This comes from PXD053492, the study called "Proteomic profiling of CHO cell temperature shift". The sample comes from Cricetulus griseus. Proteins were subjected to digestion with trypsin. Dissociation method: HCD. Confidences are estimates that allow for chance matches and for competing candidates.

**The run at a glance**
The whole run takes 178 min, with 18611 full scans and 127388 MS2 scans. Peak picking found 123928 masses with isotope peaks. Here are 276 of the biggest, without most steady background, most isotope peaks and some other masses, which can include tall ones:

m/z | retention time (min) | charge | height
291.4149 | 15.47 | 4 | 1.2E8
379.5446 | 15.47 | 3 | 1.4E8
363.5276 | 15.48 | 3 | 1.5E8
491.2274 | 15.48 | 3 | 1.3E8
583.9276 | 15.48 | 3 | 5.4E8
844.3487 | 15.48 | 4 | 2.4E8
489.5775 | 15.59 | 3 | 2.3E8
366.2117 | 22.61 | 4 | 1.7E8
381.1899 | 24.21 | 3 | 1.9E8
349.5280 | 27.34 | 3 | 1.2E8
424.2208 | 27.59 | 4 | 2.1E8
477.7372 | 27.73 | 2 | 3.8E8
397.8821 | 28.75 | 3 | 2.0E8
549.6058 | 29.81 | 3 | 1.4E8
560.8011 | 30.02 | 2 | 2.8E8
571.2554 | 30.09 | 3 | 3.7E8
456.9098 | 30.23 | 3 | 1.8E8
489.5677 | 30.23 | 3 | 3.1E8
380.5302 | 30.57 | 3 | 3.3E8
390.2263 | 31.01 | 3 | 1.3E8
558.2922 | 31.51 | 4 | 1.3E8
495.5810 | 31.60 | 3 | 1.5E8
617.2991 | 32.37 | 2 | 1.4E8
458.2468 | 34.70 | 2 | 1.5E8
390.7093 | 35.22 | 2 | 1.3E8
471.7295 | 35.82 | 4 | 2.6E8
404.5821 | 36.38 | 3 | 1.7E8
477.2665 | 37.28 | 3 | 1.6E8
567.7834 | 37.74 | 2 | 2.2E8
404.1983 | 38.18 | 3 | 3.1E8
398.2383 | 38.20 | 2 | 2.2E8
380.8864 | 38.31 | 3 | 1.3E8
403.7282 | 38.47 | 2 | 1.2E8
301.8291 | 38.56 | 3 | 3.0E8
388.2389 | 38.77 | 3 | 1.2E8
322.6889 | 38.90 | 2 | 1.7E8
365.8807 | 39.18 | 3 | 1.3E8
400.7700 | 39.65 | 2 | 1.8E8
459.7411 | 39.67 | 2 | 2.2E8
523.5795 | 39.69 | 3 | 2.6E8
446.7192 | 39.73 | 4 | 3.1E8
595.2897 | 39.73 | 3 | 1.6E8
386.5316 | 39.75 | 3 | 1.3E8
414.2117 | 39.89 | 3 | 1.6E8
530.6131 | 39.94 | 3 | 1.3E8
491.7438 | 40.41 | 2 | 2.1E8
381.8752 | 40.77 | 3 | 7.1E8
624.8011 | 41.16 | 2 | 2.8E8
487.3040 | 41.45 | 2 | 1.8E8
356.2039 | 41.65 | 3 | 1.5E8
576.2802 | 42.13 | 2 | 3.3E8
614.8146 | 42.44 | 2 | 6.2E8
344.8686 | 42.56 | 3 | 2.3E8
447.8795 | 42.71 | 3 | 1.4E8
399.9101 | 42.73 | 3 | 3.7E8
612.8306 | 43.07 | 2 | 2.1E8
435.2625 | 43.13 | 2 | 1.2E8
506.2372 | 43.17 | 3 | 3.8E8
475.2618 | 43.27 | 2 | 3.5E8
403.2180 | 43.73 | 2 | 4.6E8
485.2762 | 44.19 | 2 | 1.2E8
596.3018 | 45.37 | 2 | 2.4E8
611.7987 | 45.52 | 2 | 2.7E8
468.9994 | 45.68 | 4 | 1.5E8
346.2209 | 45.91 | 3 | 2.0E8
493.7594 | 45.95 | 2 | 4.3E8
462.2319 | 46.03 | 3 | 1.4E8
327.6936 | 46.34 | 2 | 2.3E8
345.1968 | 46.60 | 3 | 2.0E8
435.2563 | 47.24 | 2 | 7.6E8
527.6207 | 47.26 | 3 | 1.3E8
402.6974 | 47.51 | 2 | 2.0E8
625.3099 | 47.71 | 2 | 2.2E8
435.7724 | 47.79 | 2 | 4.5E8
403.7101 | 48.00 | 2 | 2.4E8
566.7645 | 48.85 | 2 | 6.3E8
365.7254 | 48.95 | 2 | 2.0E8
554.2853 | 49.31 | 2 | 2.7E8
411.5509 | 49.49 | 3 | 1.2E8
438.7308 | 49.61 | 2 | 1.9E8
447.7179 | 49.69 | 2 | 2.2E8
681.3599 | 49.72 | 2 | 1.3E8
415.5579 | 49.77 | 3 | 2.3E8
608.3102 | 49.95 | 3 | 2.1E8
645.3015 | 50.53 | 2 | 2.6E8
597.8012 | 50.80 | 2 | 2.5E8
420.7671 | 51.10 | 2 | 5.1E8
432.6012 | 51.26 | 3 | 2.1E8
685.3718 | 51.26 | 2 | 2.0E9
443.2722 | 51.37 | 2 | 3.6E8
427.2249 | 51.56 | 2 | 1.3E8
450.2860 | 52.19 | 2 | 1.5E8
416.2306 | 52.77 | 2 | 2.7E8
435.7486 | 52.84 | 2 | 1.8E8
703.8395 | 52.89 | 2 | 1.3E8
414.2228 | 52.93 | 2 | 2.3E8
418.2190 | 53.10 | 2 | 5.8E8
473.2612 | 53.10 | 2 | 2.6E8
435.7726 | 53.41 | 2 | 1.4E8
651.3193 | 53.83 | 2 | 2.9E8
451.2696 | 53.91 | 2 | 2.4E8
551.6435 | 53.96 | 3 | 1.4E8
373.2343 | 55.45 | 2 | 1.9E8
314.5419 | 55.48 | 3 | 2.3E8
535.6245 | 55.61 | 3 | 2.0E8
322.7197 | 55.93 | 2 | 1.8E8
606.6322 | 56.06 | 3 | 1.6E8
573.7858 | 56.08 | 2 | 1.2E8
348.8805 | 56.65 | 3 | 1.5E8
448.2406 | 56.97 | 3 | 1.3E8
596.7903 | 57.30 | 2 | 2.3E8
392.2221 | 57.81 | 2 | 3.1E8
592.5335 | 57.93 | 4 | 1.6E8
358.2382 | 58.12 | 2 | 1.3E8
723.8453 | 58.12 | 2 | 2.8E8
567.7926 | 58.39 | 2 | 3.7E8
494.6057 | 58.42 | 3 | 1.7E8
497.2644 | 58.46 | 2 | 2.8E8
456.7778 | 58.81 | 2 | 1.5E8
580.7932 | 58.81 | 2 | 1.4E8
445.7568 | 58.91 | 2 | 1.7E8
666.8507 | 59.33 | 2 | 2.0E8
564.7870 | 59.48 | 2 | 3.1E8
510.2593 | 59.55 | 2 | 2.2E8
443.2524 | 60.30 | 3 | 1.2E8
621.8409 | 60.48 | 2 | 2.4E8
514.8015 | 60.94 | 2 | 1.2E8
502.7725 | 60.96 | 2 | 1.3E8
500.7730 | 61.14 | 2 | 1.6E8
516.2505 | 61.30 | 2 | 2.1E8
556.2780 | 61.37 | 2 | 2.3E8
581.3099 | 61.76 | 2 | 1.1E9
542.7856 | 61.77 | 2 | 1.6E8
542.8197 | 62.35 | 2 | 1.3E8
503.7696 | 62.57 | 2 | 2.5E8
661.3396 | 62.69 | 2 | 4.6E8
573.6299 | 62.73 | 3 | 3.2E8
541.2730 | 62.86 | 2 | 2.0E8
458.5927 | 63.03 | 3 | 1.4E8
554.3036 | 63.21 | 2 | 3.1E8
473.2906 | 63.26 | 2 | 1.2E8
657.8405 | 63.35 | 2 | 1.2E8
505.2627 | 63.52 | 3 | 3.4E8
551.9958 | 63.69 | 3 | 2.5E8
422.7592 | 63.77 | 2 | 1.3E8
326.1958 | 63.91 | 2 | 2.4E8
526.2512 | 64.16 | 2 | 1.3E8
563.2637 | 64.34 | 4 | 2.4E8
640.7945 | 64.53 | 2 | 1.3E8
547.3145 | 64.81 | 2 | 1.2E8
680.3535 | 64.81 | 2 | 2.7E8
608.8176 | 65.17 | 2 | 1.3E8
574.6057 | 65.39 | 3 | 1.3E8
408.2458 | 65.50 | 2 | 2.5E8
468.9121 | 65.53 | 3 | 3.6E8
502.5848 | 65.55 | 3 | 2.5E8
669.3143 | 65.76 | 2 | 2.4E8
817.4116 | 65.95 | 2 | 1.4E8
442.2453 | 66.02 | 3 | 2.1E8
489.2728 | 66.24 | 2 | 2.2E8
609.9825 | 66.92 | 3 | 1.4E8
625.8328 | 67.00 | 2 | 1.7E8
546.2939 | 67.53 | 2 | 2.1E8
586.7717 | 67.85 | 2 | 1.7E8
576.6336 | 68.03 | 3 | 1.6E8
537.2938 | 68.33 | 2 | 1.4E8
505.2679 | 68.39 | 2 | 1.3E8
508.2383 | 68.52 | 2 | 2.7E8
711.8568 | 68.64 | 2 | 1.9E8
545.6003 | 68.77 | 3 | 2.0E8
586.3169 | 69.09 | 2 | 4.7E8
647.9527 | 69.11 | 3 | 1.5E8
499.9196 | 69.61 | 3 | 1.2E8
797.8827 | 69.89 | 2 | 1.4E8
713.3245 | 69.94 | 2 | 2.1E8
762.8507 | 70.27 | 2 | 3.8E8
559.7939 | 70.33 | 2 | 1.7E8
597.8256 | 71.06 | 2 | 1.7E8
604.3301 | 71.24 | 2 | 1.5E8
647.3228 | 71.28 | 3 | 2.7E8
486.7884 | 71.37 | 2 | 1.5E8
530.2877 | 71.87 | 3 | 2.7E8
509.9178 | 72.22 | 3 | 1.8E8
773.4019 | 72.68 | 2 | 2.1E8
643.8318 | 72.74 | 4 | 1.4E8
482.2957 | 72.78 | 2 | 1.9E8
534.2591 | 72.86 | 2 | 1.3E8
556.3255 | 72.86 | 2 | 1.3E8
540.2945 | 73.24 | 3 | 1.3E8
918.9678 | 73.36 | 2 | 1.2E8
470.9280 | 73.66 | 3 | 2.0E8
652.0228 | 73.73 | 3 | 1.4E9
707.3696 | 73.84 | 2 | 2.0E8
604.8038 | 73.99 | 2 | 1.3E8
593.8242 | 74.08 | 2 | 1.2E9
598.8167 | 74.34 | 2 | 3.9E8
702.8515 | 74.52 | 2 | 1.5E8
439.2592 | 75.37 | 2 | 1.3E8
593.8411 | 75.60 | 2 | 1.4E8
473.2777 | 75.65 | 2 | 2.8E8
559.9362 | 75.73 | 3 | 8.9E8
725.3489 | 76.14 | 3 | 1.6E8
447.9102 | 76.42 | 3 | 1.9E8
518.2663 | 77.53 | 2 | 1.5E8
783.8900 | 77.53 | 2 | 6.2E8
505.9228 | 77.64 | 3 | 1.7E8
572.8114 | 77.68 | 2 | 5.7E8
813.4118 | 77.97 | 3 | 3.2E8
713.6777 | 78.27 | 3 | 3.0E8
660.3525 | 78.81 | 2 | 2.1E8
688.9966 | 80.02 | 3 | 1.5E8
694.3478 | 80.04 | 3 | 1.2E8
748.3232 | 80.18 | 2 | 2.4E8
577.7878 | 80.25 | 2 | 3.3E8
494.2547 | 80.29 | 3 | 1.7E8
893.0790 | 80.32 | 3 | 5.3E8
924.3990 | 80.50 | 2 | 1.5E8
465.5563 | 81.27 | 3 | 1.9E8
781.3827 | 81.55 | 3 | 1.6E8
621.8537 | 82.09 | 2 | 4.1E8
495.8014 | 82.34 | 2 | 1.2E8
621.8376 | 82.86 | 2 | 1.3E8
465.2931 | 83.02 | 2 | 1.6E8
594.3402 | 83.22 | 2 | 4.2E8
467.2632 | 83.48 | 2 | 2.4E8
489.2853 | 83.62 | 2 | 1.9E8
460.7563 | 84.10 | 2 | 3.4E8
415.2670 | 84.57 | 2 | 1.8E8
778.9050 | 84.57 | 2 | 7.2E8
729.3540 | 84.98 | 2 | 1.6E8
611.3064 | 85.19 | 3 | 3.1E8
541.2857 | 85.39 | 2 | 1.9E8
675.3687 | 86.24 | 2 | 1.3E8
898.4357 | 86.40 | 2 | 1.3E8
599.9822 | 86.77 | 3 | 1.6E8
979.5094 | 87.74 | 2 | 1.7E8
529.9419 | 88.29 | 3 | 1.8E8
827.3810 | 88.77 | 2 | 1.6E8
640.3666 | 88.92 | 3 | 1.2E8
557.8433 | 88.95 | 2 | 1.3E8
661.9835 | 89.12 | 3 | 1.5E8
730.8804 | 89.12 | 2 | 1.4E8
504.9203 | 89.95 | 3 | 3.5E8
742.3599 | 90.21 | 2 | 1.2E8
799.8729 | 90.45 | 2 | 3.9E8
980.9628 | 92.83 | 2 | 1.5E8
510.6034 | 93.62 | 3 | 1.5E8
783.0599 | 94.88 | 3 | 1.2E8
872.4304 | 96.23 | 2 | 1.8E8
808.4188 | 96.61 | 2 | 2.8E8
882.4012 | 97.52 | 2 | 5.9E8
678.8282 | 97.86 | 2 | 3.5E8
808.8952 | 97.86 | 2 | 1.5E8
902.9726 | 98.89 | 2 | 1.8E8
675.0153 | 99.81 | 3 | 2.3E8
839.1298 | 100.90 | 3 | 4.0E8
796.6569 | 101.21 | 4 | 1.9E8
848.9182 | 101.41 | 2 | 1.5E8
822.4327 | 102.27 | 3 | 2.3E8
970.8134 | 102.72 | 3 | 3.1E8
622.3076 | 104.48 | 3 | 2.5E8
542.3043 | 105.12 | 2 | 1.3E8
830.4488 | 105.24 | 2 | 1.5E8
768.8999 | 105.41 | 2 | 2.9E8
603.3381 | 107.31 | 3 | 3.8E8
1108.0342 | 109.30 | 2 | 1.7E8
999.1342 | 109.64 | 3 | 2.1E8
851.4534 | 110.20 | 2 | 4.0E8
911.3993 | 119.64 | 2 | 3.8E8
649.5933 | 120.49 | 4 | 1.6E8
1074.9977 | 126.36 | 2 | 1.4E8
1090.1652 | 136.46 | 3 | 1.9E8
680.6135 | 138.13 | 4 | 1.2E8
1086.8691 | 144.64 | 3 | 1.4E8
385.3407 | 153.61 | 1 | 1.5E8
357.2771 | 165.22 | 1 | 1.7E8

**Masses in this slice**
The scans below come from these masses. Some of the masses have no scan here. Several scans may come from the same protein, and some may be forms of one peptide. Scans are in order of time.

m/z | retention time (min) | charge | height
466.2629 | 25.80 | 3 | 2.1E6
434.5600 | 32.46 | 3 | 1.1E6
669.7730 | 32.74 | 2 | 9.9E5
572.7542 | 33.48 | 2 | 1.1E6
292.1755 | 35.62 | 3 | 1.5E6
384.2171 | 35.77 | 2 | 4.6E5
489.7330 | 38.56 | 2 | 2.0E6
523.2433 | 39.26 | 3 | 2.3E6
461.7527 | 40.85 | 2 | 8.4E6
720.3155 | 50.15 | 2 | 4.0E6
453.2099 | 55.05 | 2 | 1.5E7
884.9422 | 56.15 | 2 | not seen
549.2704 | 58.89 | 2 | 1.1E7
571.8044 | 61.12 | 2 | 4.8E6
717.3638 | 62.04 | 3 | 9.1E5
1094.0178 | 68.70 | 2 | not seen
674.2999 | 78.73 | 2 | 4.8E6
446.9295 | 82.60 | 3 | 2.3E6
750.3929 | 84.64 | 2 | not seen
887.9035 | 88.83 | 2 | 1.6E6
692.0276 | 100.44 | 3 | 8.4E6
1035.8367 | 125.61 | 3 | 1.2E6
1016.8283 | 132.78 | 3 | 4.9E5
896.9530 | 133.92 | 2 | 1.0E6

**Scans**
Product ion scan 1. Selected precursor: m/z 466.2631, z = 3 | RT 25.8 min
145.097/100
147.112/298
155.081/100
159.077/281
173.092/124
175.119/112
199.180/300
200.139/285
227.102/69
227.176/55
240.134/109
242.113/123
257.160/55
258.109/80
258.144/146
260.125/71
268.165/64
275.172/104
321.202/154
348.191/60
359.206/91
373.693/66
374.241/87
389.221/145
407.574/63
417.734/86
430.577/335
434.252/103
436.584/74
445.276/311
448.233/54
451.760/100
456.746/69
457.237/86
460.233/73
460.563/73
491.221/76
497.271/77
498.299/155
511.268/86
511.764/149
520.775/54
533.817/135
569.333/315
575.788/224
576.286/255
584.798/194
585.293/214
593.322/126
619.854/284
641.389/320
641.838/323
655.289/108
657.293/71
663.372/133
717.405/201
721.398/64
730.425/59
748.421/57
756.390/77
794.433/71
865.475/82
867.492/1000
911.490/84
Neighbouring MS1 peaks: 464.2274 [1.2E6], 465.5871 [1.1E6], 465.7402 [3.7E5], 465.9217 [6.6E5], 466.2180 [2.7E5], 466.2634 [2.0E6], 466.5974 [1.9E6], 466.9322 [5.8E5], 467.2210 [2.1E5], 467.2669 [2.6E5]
Putative peptide: ASTAAKPEPVAVQK
ID confidence: 99%
Peak annotations: 147.112 y_1; 275.172 y_2; 374.241 y_3; 445.276 y_4; 641.389 y_6; 321.202 y_6²⁺; 867.492 y_8; 434.252 y_8²⁺; 498.299 y_9²⁺; 533.817 y_10²⁺; 569.333 y_11²⁺; 619.854 y_12²⁺; 663.372 y_13²⁺; 159.077 b_2; 260.125 b_3; 756.390 b_8; 257.160 y_2-H2O; 258.144 y_2-NH3; 242.113 b_3-H2O; 145.097 internal TA-CO; 155.081 internal TA-H2O; 173.092 internal TA; 200.139 internal AK; 227.102 internal PE; 268.165 internal PVA

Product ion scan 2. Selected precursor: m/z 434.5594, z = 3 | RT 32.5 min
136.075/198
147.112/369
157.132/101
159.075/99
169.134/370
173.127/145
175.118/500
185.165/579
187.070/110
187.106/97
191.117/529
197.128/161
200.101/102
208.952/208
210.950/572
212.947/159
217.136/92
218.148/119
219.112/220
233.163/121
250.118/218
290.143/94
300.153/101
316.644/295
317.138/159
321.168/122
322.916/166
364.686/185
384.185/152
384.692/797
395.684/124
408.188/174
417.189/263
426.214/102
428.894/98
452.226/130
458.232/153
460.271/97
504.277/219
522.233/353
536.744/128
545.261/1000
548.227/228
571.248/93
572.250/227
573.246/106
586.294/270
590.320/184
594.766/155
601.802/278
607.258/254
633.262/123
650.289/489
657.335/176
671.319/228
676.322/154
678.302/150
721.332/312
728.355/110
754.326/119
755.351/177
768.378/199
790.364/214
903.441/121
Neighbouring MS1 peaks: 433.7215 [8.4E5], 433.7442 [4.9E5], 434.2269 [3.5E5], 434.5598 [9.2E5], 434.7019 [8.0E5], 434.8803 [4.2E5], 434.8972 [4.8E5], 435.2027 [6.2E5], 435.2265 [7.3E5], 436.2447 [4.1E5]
Putative peptide: VIGELNKEEDR
ID confidence: 99%
Peak annotations: 175.118 y_1; 290.143 y_2; 548.227 y_4; 676.322 y_5; 790.364 y_6; 395.684 y_6²⁺; 903.441 y_7; 452.226 y_7²⁺; 545.261 y_9²⁺; 601.802 y_10²⁺; 536.744 y_9-NH3²⁺; 185.165 a_2; 300.153 internal IGE

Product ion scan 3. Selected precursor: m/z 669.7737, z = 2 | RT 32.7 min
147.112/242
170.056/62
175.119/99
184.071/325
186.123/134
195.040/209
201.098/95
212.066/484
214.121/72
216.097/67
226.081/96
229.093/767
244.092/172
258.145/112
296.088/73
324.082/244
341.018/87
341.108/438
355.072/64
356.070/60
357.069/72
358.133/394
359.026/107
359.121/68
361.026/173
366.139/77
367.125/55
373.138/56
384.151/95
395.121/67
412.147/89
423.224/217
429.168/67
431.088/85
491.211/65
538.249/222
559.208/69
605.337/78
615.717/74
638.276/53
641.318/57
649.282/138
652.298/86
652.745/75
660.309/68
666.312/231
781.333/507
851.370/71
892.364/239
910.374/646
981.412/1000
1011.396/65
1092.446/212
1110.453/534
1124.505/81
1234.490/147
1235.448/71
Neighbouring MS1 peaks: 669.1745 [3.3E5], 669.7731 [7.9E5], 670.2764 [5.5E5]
Putative peptide: NNEAEDQDFEK
ID confidence: 99%
Peak annotations: 147.112 y_1; 423.224 y_3; 538.249 y_4; 666.312 y_5; 781.333 y_6; 910.374 y_7; 981.412 y_8; 491.211 y_8²⁺; 1110.453 y_9; 229.093 b_2; 358.133 b_3; 429.168 b_4; 258.145 y_2-H2O; 649.282 y_5-NH3; 892.364 y_7-H2O; 1092.446 y_9-H2O; 212.066 b_2-NH3; 341.108 b_3-NH3; 412.147 b_4-NH3; 201.098 a_2; 216.097 internal NE-CO; 226.081 internal NE-H2O; 244.092 internal NE; 359.121 internal DQD

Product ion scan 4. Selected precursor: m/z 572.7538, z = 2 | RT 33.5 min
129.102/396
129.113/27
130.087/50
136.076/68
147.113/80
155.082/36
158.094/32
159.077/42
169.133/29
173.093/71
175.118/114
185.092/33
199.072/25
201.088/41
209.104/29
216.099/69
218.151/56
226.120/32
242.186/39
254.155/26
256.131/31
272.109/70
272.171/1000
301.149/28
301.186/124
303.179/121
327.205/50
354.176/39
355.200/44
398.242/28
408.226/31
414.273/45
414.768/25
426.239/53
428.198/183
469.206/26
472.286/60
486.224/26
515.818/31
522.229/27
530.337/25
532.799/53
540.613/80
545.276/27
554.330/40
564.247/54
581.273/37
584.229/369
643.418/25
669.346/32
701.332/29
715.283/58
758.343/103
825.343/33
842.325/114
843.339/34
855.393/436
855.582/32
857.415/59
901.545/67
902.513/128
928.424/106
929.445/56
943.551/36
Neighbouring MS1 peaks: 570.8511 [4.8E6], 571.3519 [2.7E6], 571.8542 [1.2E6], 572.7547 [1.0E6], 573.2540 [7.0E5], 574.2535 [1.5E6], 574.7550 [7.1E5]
Putative peptide: ASMPGAQDDPR
ID confidence: 99%
Peak annotations: 175.118 y_1; 272.171 y_2; 701.332 y_6; 758.343 y_7; 855.393 y_8; 428.198 y_8²⁺; 159.077 b_2; 158.094 y_1-NH3; 272.109 b_3-H2O; 564.247 prec-NH3²⁺; 226.120 internal PGA; 354.176 internal PGAQ; 469.206 internal PGAQD; 584.229 internal PGAQDD; 129.113 immonium R

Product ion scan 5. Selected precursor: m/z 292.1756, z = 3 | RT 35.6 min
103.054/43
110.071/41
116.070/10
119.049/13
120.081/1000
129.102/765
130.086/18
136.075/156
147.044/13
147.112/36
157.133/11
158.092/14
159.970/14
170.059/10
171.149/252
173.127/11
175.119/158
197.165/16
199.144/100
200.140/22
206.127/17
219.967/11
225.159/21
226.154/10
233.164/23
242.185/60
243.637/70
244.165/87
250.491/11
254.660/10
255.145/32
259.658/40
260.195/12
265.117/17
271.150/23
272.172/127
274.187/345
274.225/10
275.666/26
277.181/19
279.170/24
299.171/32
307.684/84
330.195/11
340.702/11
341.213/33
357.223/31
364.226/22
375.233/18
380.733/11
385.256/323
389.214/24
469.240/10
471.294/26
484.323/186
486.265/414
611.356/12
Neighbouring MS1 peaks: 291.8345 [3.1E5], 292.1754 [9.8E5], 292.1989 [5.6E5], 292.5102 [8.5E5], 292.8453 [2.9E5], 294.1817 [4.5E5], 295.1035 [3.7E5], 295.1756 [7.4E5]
Putative peptide: FLKPDVR
ID confidence: 99%
Peak annotations: 175.119 y_1; 274.187 y_2; 389.214 y_3; 486.265 y_4; 243.637 y_4²⁺; 307.684 y_5²⁺; 364.226 y_6²⁺; 158.092 y_1-NH3; 469.240 y_4-NH3; 299.171 y_5-NH3²⁺; 233.164 a_2; 226.154 internal KP; 242.185 internal LK; 120.081 immonium F

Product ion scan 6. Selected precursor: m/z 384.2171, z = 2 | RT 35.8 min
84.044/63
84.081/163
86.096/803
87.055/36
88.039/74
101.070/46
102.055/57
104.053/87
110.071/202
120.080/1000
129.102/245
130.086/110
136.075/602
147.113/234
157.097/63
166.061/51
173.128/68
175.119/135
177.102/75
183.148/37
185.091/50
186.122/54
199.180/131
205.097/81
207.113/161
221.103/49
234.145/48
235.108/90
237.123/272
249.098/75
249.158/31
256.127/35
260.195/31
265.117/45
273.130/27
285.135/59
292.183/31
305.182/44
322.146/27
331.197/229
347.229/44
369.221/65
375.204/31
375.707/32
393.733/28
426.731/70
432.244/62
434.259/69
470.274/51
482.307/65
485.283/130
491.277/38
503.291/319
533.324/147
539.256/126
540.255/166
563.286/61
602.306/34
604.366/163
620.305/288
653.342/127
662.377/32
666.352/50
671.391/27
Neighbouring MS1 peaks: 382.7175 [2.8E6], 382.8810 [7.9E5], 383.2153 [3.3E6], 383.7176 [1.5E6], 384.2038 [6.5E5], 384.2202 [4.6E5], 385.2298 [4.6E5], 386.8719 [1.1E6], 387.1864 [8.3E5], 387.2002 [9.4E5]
Putative peptide: YAVSSIK
ID confidence: 99%
Peak annotations: 147.113 y_1; 260.195 y_2; 347.229 y_3; 434.259 y_4; 533.324 y_5; 604.366 y_6; 235.108 b_2; 129.102 y_1-H2O; 130.086 y_1-NH3; 207.113 a_2; 375.707 prec-NH3²⁺; 84.081 immonium K-NH3; 86.096 immonium L/I; 136.075 immonium Y
Likely interfering peptide: FGMTPSK, 2+, precursor 384.19. Ions: 205.097 b_2; 234.145 y_2; 331.197 y_3; 432.244 y_4; 563.286 y_5; 620.305 y_6

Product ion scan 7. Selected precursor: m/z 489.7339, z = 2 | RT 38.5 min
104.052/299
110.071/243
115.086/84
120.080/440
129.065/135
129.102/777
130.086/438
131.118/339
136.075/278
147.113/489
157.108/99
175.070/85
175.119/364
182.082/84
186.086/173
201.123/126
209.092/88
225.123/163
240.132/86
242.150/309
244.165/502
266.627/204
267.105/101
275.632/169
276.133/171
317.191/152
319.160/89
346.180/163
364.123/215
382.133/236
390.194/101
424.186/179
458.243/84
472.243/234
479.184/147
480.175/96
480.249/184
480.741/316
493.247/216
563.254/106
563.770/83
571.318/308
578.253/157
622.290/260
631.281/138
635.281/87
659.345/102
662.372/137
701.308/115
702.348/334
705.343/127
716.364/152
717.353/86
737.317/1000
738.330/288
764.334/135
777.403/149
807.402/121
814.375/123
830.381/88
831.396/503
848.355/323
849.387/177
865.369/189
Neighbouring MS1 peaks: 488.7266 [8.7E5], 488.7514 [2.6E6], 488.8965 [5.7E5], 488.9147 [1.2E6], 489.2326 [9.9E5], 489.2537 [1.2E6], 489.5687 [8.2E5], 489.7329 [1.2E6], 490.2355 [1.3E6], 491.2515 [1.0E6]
Putative peptide: LQDEFGNR
ID confidence: 99%
Peak annotations: 175.119 y_1; 346.180 y_3; 493.247 y_4; 622.290 y_5; 737.317 y_6; 865.369 y_7; 242.150 b_2; 157.108 y_1-H2O; 848.355 y_7-NH3; 424.186 y_7-H2O²⁺; 225.123 b_2-NH3; 120.080 immonium F
Likely interfering peptide: EHDPVGQMVNNPK, 3+, precursor 488.90. Ions: 147.113 y_1; 244.165 y_2; 267.105 b_2; 382.133 b_3; 479.184 b_4; 571.318 y_5; 578.253 b_5

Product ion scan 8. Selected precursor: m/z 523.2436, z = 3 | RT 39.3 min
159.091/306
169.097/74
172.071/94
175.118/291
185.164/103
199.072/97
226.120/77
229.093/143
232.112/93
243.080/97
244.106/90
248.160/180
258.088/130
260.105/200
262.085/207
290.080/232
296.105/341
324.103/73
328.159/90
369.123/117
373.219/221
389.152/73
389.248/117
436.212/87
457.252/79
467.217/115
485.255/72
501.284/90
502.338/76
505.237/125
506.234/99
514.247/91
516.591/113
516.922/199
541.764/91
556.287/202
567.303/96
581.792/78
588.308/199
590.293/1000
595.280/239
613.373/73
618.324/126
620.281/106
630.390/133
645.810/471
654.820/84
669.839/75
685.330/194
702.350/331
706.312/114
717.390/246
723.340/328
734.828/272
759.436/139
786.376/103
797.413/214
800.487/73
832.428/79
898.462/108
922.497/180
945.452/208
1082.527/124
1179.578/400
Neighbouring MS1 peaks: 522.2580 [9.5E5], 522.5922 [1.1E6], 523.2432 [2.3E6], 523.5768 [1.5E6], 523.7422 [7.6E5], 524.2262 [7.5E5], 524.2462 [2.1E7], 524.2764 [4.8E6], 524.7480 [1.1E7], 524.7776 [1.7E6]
Putative peptide: VC[Carbamidomethyl]EPC[Carbamidomethyl]YEQLNKK
ID confidence: 99%
Peak annotations: 389.248 y_3; 502.338 y_4; 630.390 y_5; 759.436 y_6; 922.497 y_7; 1082.527 y_8; 541.764 y_8²⁺; 1179.578 y_9; 590.293 y_9²⁺; 654.820 y_10²⁺; 734.828 y_11²⁺; 260.105 b_2; 389.152 b_3; 613.373 y_5-NH3; 645.810 y_10-H2O²⁺; 232.112 a_2

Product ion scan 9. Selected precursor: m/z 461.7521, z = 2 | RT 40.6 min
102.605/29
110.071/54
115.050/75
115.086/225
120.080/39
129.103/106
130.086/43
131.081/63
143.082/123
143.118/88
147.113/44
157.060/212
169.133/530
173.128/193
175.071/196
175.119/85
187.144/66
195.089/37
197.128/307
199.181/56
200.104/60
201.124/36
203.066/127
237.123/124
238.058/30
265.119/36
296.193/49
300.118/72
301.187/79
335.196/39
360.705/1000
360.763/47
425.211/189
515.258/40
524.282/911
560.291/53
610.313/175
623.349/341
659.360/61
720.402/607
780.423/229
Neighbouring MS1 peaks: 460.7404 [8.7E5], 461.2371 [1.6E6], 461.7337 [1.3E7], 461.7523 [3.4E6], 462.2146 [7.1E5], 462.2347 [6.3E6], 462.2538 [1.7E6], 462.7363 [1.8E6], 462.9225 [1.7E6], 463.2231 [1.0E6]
Putative peptide: AAGIFQSTK
ID confidence: 90%
Peak annotations: 147.113 y_1; 335.196 y_3; 610.313 y_5; 780.423 y_7; 143.082 b_2; 200.104 b_3; 129.103 y_1-H2O; 130.086 y_1-NH3; 115.086 a_2; 120.080 immonium F
Likely interfering peptide: SDPVVSYR, 2+, precursor 461.73. Ions: 175.119 y_1; 203.066 b_2; 300.118 b_3; 524.282 y_4; 623.349 y_5; 720.402 y_6

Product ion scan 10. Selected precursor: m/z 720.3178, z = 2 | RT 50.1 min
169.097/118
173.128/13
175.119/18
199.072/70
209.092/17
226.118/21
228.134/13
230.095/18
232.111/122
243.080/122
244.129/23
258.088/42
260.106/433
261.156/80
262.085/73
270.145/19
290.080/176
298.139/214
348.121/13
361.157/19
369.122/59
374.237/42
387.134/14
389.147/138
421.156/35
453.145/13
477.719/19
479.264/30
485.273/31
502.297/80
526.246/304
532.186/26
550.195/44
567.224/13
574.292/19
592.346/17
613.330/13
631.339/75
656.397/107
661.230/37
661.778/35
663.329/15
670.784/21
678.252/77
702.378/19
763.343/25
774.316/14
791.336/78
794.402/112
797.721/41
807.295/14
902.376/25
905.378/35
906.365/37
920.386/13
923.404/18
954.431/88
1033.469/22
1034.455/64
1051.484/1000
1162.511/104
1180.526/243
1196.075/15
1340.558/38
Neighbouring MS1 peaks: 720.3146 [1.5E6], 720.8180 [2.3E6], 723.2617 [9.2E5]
Relative to scan 8, this peptide measures about 128.09 Da lighter. Shared peaks include scan 8's b_2 and b_3. Shifted by that mass: scan 8's y_3 to 261.156 (y_2 here), y_5 to 502.297 (y_4 here), y_6 to 631.339 (y_5 here), y_7 to 794.402 (y_6 here), y_8 to 954.431 (y_7 here).
Putative peptide: VC[Carbamidomethyl]EPC[Carbamidomethyl]YEQLNK
ID confidence: 99%
Peak annotations: 261.156 y_2; 374.237 y_3; 502.297 y_4; 631.339 y_5; 794.402 y_6; 954.431 y_7; 477.719 y_7²⁺; 1051.484 y_8; 526.246 y_8²⁺; 1180.526 y_9; 1340.558 y_10; 670.784 y_10²⁺; 260.106 b_2; 389.147 b_3; 244.129 y_2-NH3; 485.273 y_4-NH3; 613.330 y_5-H2O; 1033.469 y_8-H2O; 1034.455 y_8-NH3; 1162.511 y_9-H2O; 661.778 y_10-H2O²⁺; 232.111 a_2; 361.157 a_3; 228.134 internal LN; 230.095 internal PC[Carbamidomethyl]-CO; 258.088 internal PC[Carbamidomethyl]; 262.085 internal C[Carbamidomethyl]E-CO; 290.080 internal C[Carbamidomethyl]E; 369.122 internal C[Carbamidomethyl]EP-H2O; 387.134 internal C[Carbamidomethyl]EP; 421.156 internal PC[Carbamidomethyl]Y; 453.145 internal C[Carbamidomethyl]YE; 550.195 internal EPC[Carbamidomethyl]Y; 678.252 internal PC[Carbamidomethyl]YEQ; 791.336 internal PC[Carbamidomethyl]YEQL

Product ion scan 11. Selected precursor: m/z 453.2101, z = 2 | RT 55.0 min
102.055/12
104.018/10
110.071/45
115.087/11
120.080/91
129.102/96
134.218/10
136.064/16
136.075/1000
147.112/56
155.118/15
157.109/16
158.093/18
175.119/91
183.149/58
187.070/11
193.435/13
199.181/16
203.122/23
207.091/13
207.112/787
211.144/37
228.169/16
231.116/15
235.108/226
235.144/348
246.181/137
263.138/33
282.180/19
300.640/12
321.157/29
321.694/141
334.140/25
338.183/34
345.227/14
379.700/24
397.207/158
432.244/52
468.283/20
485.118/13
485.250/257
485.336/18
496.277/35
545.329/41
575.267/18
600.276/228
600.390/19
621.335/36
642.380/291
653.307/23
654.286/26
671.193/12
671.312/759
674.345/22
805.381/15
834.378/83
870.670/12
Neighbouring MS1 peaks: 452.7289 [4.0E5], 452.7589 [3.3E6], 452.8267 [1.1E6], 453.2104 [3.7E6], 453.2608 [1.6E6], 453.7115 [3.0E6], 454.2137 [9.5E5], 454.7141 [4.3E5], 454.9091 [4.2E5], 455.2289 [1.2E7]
Putative peptide: AYADFYR
ID confidence: 99%
Peak annotations: 175.119 y_1; 338.183 y_2; 485.250 y_3; 600.276 y_4; 300.640 y_4²⁺; 671.312 y_5; 834.378 y_6; 235.108 b_2; 157.109 y_1-H2O; 158.093 y_1-NH3; 321.157 y_2-NH3; 653.307 y_5-H2O; 654.286 y_5-NH3; 207.112 a_2; 187.070 internal AD; 334.140 internal ADF; 120.080 immonium F; 136.075 immonium Y

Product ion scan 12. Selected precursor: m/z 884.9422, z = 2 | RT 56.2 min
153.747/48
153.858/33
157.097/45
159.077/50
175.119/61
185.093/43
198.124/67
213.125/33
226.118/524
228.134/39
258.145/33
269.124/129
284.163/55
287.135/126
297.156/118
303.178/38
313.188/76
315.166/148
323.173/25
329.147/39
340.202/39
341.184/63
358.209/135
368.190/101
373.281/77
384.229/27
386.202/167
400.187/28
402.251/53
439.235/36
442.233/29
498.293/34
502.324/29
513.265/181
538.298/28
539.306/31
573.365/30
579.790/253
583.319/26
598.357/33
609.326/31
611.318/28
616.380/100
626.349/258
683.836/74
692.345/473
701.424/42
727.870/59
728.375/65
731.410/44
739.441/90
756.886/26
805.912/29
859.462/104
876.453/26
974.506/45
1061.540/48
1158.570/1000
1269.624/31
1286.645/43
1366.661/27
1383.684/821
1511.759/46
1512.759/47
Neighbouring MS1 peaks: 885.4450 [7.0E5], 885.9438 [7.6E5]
Putative peptide: SAVGAPQPSDQDTLVQR
ID confidence: 99%
Peak annotations: 175.119 y_1; 303.178 y_2; 402.251 y_3; 616.380 y_5; 731.410 y_6; 859.462 y_7; 974.506 y_8; 1061.540 y_9; 1158.570 y_10; 579.790 y_10²⁺; 1286.645 y_11; 1383.684 y_12; 692.345 y_12²⁺; 727.870 y_13²⁺; 1511.759 y_14; 805.912 y_15²⁺; 159.077 b_2; 258.145 b_3; 315.166 b_4; 386.202 b_5; 611.318 b_7; 598.357 y_5-H2O; 1269.624 y_11-NH3; 1366.661 y_12-NH3; 683.836 y_12-NH3²⁺; 297.156 b_4-H2O; 368.190 b_5-H2O; 358.209 a_5; 583.319 a_7; 157.097 internal VG; 185.093 internal PS; 198.124 internal PQ-CO; 226.118 internal PQ; 228.134 internal VQ; 323.173 internal PQP; 728.375 y_13²⁺ iso1; 1512.759 y_14 iso1

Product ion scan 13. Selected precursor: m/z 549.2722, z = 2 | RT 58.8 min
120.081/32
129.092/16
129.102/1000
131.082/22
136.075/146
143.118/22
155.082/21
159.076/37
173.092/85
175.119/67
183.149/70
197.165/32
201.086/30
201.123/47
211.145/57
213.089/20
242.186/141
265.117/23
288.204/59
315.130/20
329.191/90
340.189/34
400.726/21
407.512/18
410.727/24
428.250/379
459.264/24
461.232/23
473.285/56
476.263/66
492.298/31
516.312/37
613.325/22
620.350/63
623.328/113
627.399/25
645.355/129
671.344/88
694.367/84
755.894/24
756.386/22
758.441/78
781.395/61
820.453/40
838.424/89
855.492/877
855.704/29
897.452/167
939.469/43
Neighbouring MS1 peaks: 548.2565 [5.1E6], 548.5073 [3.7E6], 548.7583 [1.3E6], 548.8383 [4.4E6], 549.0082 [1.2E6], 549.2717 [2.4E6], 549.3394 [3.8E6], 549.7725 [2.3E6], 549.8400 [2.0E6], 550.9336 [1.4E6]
Putative peptide: ASTGSAFFPGR
ID confidence: 99%
Peak annotations: 175.119 y_1; 329.191 y_3; 476.263 y_4; 623.328 y_5; 694.367 y_6; 781.395 y_7; 838.424 y_8; 939.469 y_9; 159.076 b_2; 461.232 y_9-H2O²⁺; 131.082 a_2; 120.081 immonium F

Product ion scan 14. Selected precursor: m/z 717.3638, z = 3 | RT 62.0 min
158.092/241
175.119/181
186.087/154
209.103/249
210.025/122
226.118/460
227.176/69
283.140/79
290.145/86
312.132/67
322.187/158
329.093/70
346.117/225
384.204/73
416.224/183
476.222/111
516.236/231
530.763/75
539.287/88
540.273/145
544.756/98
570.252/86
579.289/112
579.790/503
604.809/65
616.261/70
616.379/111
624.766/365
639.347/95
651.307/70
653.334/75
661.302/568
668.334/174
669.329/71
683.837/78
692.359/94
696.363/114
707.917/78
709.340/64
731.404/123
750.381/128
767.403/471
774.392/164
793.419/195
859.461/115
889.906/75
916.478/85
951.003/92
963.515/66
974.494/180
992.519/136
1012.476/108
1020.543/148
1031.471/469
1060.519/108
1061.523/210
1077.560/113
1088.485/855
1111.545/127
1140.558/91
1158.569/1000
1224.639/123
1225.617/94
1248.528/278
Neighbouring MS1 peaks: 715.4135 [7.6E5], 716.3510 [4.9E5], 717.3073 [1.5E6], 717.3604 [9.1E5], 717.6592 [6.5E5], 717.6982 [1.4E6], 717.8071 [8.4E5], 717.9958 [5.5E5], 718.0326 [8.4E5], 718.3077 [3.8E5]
Against scan 12, the neutral mass is about 381.20 Da heavier. Shared peaks include that scan's y_5, y_6, y_7, y_8, y_9, y_10, y_10²⁺ and y_12²⁺. Moved by the same mass: scan 12's b_2 to 540.273 (b_6 here), b_3 to 639.347 (b_7 here), b_4 to 696.363 (b_8 here), b_5 to 767.403 (b_9 here), b_7 to 992.519 (b_11 here).
Putative peptide: VPANSAVGAPQPSDQDTLVQR
ID confidence: 99%
Peak annotations: 175.119 y_1; 616.379 y_5; 731.404 y_6; 859.461 y_7; 974.494 y_8; 1061.523 y_9; 1158.569 y_10; 579.790 y_10²⁺; 692.359 y_12²⁺; 540.273 b_6; 639.347 b_7; 696.363 b_8; 767.403 b_9; 992.519 b_11; 158.092 y_1-NH3; 1140.558 y_10-H2O; 683.837 y_12-NH3²⁺; 750.381 b_9-NH3; 226.118 internal GAP; 283.140 internal PAN

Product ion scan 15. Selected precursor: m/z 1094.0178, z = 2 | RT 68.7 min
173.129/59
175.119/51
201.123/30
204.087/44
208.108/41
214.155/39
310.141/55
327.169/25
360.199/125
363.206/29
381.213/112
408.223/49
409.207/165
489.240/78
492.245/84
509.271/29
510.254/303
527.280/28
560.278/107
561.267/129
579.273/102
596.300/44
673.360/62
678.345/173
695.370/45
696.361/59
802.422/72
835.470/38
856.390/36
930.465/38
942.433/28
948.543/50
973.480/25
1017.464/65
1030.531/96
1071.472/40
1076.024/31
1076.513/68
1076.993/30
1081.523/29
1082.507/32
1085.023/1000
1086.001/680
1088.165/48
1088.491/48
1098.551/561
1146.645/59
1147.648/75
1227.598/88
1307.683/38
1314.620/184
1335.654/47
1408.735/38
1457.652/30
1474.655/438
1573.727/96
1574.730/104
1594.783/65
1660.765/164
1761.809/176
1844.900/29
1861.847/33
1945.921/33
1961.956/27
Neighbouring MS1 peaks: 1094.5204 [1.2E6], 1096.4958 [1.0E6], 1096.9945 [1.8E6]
Putative peptide: QPTVTSVC[Carbamidomethyl]SEPAQELAEGQR
ID confidence: 99%
Peak annotations: 175.119 y_1; 360.199 y_3; 489.240 y_4; 560.278 y_5; 673.360 y_6; 930.465 y_8; 1098.551 y_10; 1227.598 y_11; 1314.620 y_12; 1474.655 y_13; 1573.727 y_14; 1660.765 y_15; 1761.809 y_16; 327.169 b_3; 527.280 b_5; 1081.523 y_10-NH3; 1457.652 y_13-NH3; 208.108 b_2-H2O; 310.141 b_3-NH3; 408.223 b_4-H2O; 409.207 b_4-NH3; 509.271 b_5-H2O; 510.254 b_5-NH3; 596.300 b_6-H2O; 695.370 b_7-H2O; 696.361 b_7-NH3; 856.390 b_8-NH3; 942.433 b_9-H2O; 1071.472 b_10-H2O; 1085.023 prec-H2O²⁺; 173.129 internal TV-CO; 201.123 internal TV; 1574.730 y_14 iso1

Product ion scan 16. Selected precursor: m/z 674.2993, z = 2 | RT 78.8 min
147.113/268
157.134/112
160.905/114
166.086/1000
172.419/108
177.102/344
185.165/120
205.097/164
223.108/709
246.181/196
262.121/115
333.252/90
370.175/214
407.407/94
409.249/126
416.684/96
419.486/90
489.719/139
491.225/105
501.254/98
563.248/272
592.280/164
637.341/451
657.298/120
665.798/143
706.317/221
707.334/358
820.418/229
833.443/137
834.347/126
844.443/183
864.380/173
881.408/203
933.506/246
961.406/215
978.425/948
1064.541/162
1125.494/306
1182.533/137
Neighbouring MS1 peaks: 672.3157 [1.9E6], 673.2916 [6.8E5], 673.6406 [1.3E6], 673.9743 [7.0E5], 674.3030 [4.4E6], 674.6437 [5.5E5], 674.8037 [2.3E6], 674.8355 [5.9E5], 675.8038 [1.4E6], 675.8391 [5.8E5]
Putative peptide: KNNFSDTGNFGF
ID confidence: 80%
Other contenders: other (20%)
Peak annotations: 166.086 y_1; 223.108 y_2; 370.175 y_3; 706.317 b_6; 864.380 b_8; 978.425 b_9; 489.719 b_9²⁺; 1125.494 b_10; 563.248 b_10²⁺; 1182.533 b_11; 205.097 y_2-H2O; 961.406 b_9-NH3; 665.798 prec-NH3²⁺

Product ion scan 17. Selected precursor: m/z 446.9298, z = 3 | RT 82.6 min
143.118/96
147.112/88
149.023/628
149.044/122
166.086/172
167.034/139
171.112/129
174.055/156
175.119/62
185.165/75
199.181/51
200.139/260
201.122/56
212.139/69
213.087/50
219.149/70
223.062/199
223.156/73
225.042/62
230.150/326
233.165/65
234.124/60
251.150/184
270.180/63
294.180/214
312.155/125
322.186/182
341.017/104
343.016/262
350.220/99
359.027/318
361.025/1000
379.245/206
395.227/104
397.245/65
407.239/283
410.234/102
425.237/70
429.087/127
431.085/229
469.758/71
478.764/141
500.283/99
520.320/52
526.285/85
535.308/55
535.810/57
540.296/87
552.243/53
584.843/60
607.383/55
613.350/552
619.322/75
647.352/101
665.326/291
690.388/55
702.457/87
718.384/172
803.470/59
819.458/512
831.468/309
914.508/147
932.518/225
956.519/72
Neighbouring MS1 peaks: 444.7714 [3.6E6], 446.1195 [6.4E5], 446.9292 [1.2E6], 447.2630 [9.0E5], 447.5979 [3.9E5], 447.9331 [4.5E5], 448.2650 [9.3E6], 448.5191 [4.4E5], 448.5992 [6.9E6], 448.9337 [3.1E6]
Putative peptide: LGVLHPDVITKF
ID confidence: 99%
Peak annotations: 166.086 y_1; 294.180 y_2; 395.227 y_3; 607.383 y_5; 819.458 y_7; 410.234 y_7²⁺; 956.519 y_8; 478.764 y_8²⁺; 535.308 y_9²⁺; 584.843 y_10²⁺; 613.350 y_11²⁺; 171.112 b_2; 270.180 b_3; 520.320 b_5; 831.468 b_8; 469.758 y_8-H2O²⁺; 407.239 b_8-H2O²⁺; 143.118 a_2; 803.470 a_8; 312.155 internal PDV; 350.220 internal VLH; 425.237 internal PDVI; 526.285 internal PDVIT; 535.810 y_9²⁺ iso1

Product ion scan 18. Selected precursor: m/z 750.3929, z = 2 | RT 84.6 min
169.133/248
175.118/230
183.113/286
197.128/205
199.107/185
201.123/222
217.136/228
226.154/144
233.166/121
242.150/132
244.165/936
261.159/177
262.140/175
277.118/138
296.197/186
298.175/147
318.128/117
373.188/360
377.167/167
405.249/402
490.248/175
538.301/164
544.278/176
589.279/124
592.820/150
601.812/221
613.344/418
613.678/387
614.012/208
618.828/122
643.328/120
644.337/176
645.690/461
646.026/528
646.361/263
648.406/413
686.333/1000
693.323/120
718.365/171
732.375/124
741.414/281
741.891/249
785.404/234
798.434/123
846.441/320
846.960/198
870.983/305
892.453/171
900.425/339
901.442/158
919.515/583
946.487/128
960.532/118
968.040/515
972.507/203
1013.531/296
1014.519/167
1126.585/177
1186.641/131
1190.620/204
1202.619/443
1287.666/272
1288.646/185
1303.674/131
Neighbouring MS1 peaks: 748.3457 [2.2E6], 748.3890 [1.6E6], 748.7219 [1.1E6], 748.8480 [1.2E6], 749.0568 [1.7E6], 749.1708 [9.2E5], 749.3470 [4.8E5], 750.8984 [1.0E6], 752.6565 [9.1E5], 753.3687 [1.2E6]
Putative peptide: IMQLLDVPPSEEK via the M+1 peak
ID confidence: 99%
Peak annotations: 589.279 y_5; 686.333 y_6; 785.404 y_7; 900.425 y_8; 1126.585 y_10; 373.188 b_3; 618.828 y_11-H2O²⁺; 217.136 a_2

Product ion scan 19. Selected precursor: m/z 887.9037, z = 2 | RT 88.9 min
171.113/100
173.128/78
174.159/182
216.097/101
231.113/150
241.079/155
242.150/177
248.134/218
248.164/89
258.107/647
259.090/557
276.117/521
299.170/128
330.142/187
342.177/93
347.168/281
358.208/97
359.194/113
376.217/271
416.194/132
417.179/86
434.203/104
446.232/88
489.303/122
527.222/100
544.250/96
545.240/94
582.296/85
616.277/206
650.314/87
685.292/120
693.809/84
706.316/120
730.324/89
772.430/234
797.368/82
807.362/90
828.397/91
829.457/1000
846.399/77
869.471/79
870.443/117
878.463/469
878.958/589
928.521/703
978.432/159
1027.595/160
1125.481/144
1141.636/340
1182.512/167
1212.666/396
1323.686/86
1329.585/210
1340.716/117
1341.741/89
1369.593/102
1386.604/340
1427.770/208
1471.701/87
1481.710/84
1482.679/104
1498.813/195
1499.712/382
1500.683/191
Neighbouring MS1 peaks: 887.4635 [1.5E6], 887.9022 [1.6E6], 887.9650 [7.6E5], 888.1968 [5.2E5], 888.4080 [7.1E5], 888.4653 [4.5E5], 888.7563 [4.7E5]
Putative peptide: KNNFSDTGNFGFGIQE
ID confidence: 99%
Peak annotations: 276.117 y_2; 446.232 y_4; 650.314 y_6; 797.368 y_7; 706.316 b_6; 807.362 b_7; 978.432 b_9; 1125.481 b_10; 1182.512 b_11; 1329.585 b_12; 1386.604 b_13; 693.809 b_13²⁺; 1499.712 b_14; 258.107 y_2-H2O; 259.090 y_2-NH3; 1369.593 b_13-NH3; 685.292 b_13-NH3²⁺; 1481.710 b_14-H2O; 1482.679 b_14-NH3; 1471.701 a_14; 299.170 internal GIQ

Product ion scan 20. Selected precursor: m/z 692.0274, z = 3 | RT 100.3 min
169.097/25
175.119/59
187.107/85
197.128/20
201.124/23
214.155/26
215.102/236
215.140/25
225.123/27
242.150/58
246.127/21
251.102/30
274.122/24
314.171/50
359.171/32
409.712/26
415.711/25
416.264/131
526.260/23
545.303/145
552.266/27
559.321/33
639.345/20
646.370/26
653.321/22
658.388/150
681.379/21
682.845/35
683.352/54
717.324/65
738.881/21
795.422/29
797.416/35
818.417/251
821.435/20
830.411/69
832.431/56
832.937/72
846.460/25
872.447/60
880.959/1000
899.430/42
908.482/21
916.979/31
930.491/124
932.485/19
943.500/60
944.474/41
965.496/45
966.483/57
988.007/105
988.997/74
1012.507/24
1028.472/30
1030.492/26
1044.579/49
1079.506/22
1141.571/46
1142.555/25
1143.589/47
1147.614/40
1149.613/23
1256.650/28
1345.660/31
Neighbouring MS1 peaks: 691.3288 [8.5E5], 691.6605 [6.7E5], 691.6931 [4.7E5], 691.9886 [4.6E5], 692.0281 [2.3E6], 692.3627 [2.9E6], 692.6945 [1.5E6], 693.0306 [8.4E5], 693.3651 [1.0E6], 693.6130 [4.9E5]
Putative peptide: VDVPANRYDLLC[Carbamidomethyl]LEGLAR
ID confidence: 99%
Peak annotations: 175.119 y_1; 416.264 y_4; 545.303 y_5; 658.388 y_6; 818.417 y_7; 409.712 y_7²⁺; 1044.579 y_9; 832.431 y_14²⁺; 880.959 y_15²⁺; 930.491 y_16²⁺; 988.007 y_17²⁺; 215.102 b_2; 314.171 b_3; 1030.492 b_9; 1256.650 b_11; 653.321 y_11-NH3²⁺; 872.447 y_15-NH3²⁺; 187.107 a_2; 169.097 internal PA; 197.128 internal VP; 242.150 internal GLA; 246.127 internal LC[Carbamidomethyl]-CO; 274.122 internal LC[Carbamidomethyl]; 832.937 y_14²⁺ iso1

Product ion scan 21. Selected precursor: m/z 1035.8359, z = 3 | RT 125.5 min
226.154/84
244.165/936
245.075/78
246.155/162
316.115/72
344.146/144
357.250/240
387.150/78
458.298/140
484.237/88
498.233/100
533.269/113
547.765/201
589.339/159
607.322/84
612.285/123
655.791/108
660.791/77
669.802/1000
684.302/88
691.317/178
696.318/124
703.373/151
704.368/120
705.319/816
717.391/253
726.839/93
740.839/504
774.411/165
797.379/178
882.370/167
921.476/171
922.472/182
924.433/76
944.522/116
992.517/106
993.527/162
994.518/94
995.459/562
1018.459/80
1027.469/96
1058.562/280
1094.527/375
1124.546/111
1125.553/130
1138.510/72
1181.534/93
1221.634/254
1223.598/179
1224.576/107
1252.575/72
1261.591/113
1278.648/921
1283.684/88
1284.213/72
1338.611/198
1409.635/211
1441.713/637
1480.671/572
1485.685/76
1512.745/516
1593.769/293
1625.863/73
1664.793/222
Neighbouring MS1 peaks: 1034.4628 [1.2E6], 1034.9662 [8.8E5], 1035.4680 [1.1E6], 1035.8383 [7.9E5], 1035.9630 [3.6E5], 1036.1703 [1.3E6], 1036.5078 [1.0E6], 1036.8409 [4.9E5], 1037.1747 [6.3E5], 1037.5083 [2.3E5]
Putative peptide: ADVIHAC[Carbamidomethyl]DIVEDAAIAYGYNNIQMTLPK
ID confidence: 99%
Peak annotations: 244.165 y_2; 357.250 y_3; 458.298 y_4; 589.339 y_5; 717.391 y_6; 944.522 y_8; 1058.562 y_9; 1221.634 y_10; 1278.648 y_11; 1441.713 y_12; 1512.745 y_13; 607.322 b_6; 882.370 b_8; 995.459 b_9; 498.233 b_9²⁺; 1094.527 b_10; 547.765 b_10²⁺; 612.285 b_11²⁺; 1338.611 b_12; 669.802 b_12²⁺; 1409.635 b_13; 705.319 b_13²⁺; 1480.671 b_14; 740.839 b_14²⁺; 1593.769 b_15; 797.379 b_15²⁺; 1664.793 b_16; 1138.510 b_21²⁺; 226.154 y_2-H2O; 660.791 b_12-H2O²⁺; 696.318 b_13-H2O²⁺; 245.075 internal ED; 316.115 internal EDA; 344.146 internal VED; 387.150 internal EDAA

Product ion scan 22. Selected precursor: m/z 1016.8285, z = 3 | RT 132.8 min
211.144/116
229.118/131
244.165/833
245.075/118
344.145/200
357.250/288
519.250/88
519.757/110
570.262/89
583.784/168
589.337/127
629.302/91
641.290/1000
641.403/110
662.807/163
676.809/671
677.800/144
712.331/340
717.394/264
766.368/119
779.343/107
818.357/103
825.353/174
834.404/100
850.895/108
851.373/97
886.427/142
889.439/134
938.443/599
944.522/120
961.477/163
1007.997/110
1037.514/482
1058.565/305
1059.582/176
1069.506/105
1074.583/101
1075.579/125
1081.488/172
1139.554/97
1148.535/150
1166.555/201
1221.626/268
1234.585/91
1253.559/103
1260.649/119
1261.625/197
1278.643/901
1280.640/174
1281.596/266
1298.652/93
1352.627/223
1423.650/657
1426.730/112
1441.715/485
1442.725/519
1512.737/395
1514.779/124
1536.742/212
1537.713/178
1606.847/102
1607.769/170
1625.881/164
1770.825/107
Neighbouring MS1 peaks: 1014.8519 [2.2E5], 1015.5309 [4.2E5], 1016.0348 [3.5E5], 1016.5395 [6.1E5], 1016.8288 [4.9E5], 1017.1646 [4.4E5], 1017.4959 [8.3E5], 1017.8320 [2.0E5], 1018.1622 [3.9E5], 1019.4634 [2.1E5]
Against scan 21, this peptide measures about 57.02 Da lighter. Shared peaks include scan 21's y_5, y_6, y_8, y_9, y_10, y_11, y_12 and y_13. Shifted by that mass, divided by the ion's charge: that scan's b_8 to 825.353, b_9 to 938.443, b_10 to 1037.514, b_10²⁺ to 519.250, b_11²⁺ to 583.784.
Putative peptide: ADVIHACDIVEDAAIAYGYNNIQMTLPK
ID confidence: 99%
Peak annotations: 244.165 y_2; 357.250 y_3; 589.337 y_5; 717.394 y_6; 944.522 y_8; 1058.565 y_9; 1221.626 y_10; 1278.643 y_11; 1441.715 y_12; 1512.737 y_13; 825.353 b_8; 938.443 b_9; 1037.514 b_10; 519.250 b_10²⁺; 1166.555 b_11; 583.784 b_11²⁺; 1281.596 b_12; 641.290 b_12²⁺; 1352.627 b_13; 676.809 b_13²⁺; 1423.650 b_14; 712.331 b_14²⁺; 1536.742 b_15; 1607.769 b_16; 1770.825 b_17; 1260.649 y_11-H2O; 1261.625 y_11-NH3; 1148.535 b_11-H2O; 211.144 internal LP; 229.118 internal DI; 245.075 internal ED; 344.145 internal VED; 519.757 b_10²⁺ iso1; 1442.725 y_12 iso1

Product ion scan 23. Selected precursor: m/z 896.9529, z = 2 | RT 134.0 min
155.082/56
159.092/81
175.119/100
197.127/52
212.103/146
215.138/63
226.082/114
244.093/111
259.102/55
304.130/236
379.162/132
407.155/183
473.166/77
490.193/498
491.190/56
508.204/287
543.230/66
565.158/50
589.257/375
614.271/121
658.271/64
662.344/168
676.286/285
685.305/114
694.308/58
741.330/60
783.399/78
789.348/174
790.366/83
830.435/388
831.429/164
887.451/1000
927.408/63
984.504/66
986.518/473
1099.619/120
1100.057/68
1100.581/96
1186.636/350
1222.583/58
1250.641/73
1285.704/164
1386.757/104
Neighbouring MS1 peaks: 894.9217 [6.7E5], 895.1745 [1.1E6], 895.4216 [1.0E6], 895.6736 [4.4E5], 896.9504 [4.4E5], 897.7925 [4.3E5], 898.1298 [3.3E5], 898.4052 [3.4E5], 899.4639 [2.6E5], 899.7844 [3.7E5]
Putative peptide: [Acetyl]-SNYTVSLVGPAPWGFR
ID confidence: 99%
Peak annotations: 175.119 y_1; 662.344 y_5; 830.435 y_7; 887.451 y_8; 986.518 y_9; 1186.636 y_11; 1285.704 y_12; 1386.757 y_13; 244.093 b_2; 407.155 b_3; 508.204 b_4; 694.308 b_6; 226.082 b_2-H2O; 490.193 b_4-H2O; 589.257 b_5-H2O; 676.286 b_6-H2O; 790.366 b_7-NH3; 379.162 a_3; 155.082 internal GP; 159.092 immonium W

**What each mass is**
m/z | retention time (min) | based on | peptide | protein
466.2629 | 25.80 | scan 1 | ASTAAKPEPVAVQK | Pdlim5
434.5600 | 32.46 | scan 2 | VIGELNKEEDR | Gtpbp10
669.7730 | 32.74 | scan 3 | NNEAEDQDFEK | Rpl11
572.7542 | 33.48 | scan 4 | ASMPGAQDDPR | Pop1
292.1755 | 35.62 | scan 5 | FLKPDVR | Ptk2
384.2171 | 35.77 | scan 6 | YAVSSIK | Hgs
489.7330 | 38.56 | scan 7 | LQDEFGNR | a variant or close relative of Eif4g2
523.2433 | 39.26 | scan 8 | VC[Carbamidomethyl]EPC[Carbamidomethyl]YEQLNKK | Hgs
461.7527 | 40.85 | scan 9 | AAGIFQSTK | Cytochrome c oxidase subunit 6C (A0A8C2LBE9)
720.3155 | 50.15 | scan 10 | VC[Carbamidomethyl]EPC[Carbamidomethyl]YEQLNK | Hgs
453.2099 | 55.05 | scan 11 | AYADFYR | Cytochrome c oxidase subunit 6C (A0A8C2LBE9)
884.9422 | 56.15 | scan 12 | SAVGAPQPSDQDTLVQR | Pdlim5
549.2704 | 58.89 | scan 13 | ASTGSAFFPGR | Farsb
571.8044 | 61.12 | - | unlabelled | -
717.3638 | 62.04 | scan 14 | VPANSAVGAPQPSDQDTLVQR | Pdlim5
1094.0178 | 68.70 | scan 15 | QPTVTSVC[Carbamidomethyl]SEPAQELAEGQR | Pdlim5
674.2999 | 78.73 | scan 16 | KNNFSDTGNFGF (uncertain) | Rpl11, if the peptide is right
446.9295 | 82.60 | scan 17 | LGVLHPDVITKF | Farsb
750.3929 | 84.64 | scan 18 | IMQLLDVPPSEEK via the M+1 peak | Farsb
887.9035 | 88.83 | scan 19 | KNNFSDTGNFGFGIQE | Rpl11
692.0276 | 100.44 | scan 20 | VDVPANRYDLLC[Carbamidomethyl]LEGLAR | Farsb
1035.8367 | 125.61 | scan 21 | ADVIHAC[Carbamidomethyl]DIVEDAAIAYGYNNIQMTLPK | Farsb
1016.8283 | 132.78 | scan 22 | ADVIHACDIVEDAAIAYGYNNIQMTLPK | Farsb
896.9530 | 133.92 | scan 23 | [Acetyl]-SNYTVSLVGPAPWGFR | Pdlim5

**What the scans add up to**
- Scans 1, 12, 14, 15 and 23: 5 peptides of PDZ and LIM domain 5 (Pdlim5, A0A8C2N3Z8). These scans cover residues 2-17, 84-97, 206-225 and 383-403 of its 592 residues.
- Scans 3 and 19: 2 peptides of Elongin-A (Rpl11, A0A8C2MP66). These scans cover residues 96-111 and 188-198 of its 882 residues. Scan 16 may belong here too.
- Scans 6, 8 and 10: 3 peptides of Hepatocyte growth factor-regulated tyrosine kinase substrate (Hgs, G3GX75). These scans cover residues 44-50 and 211-222 of its 776 residues.
- Scans 9 and 11: 2 peptides of Cytochrome c oxidase subunit 6C (LOC103161269, A0A8C2LBE9). These scans cover residues 48-54 and 67-75 of its 75 residues.
- Scans 13, 17, 18, 20, 21 and 22: 5 peptides of Phenylalanine--tRNA ligase beta subunit (Farsb, G3IBQ9). These scans cover residues 65-82, 356-383, 518-530, 537-547 and 561-572 of its 589 residues.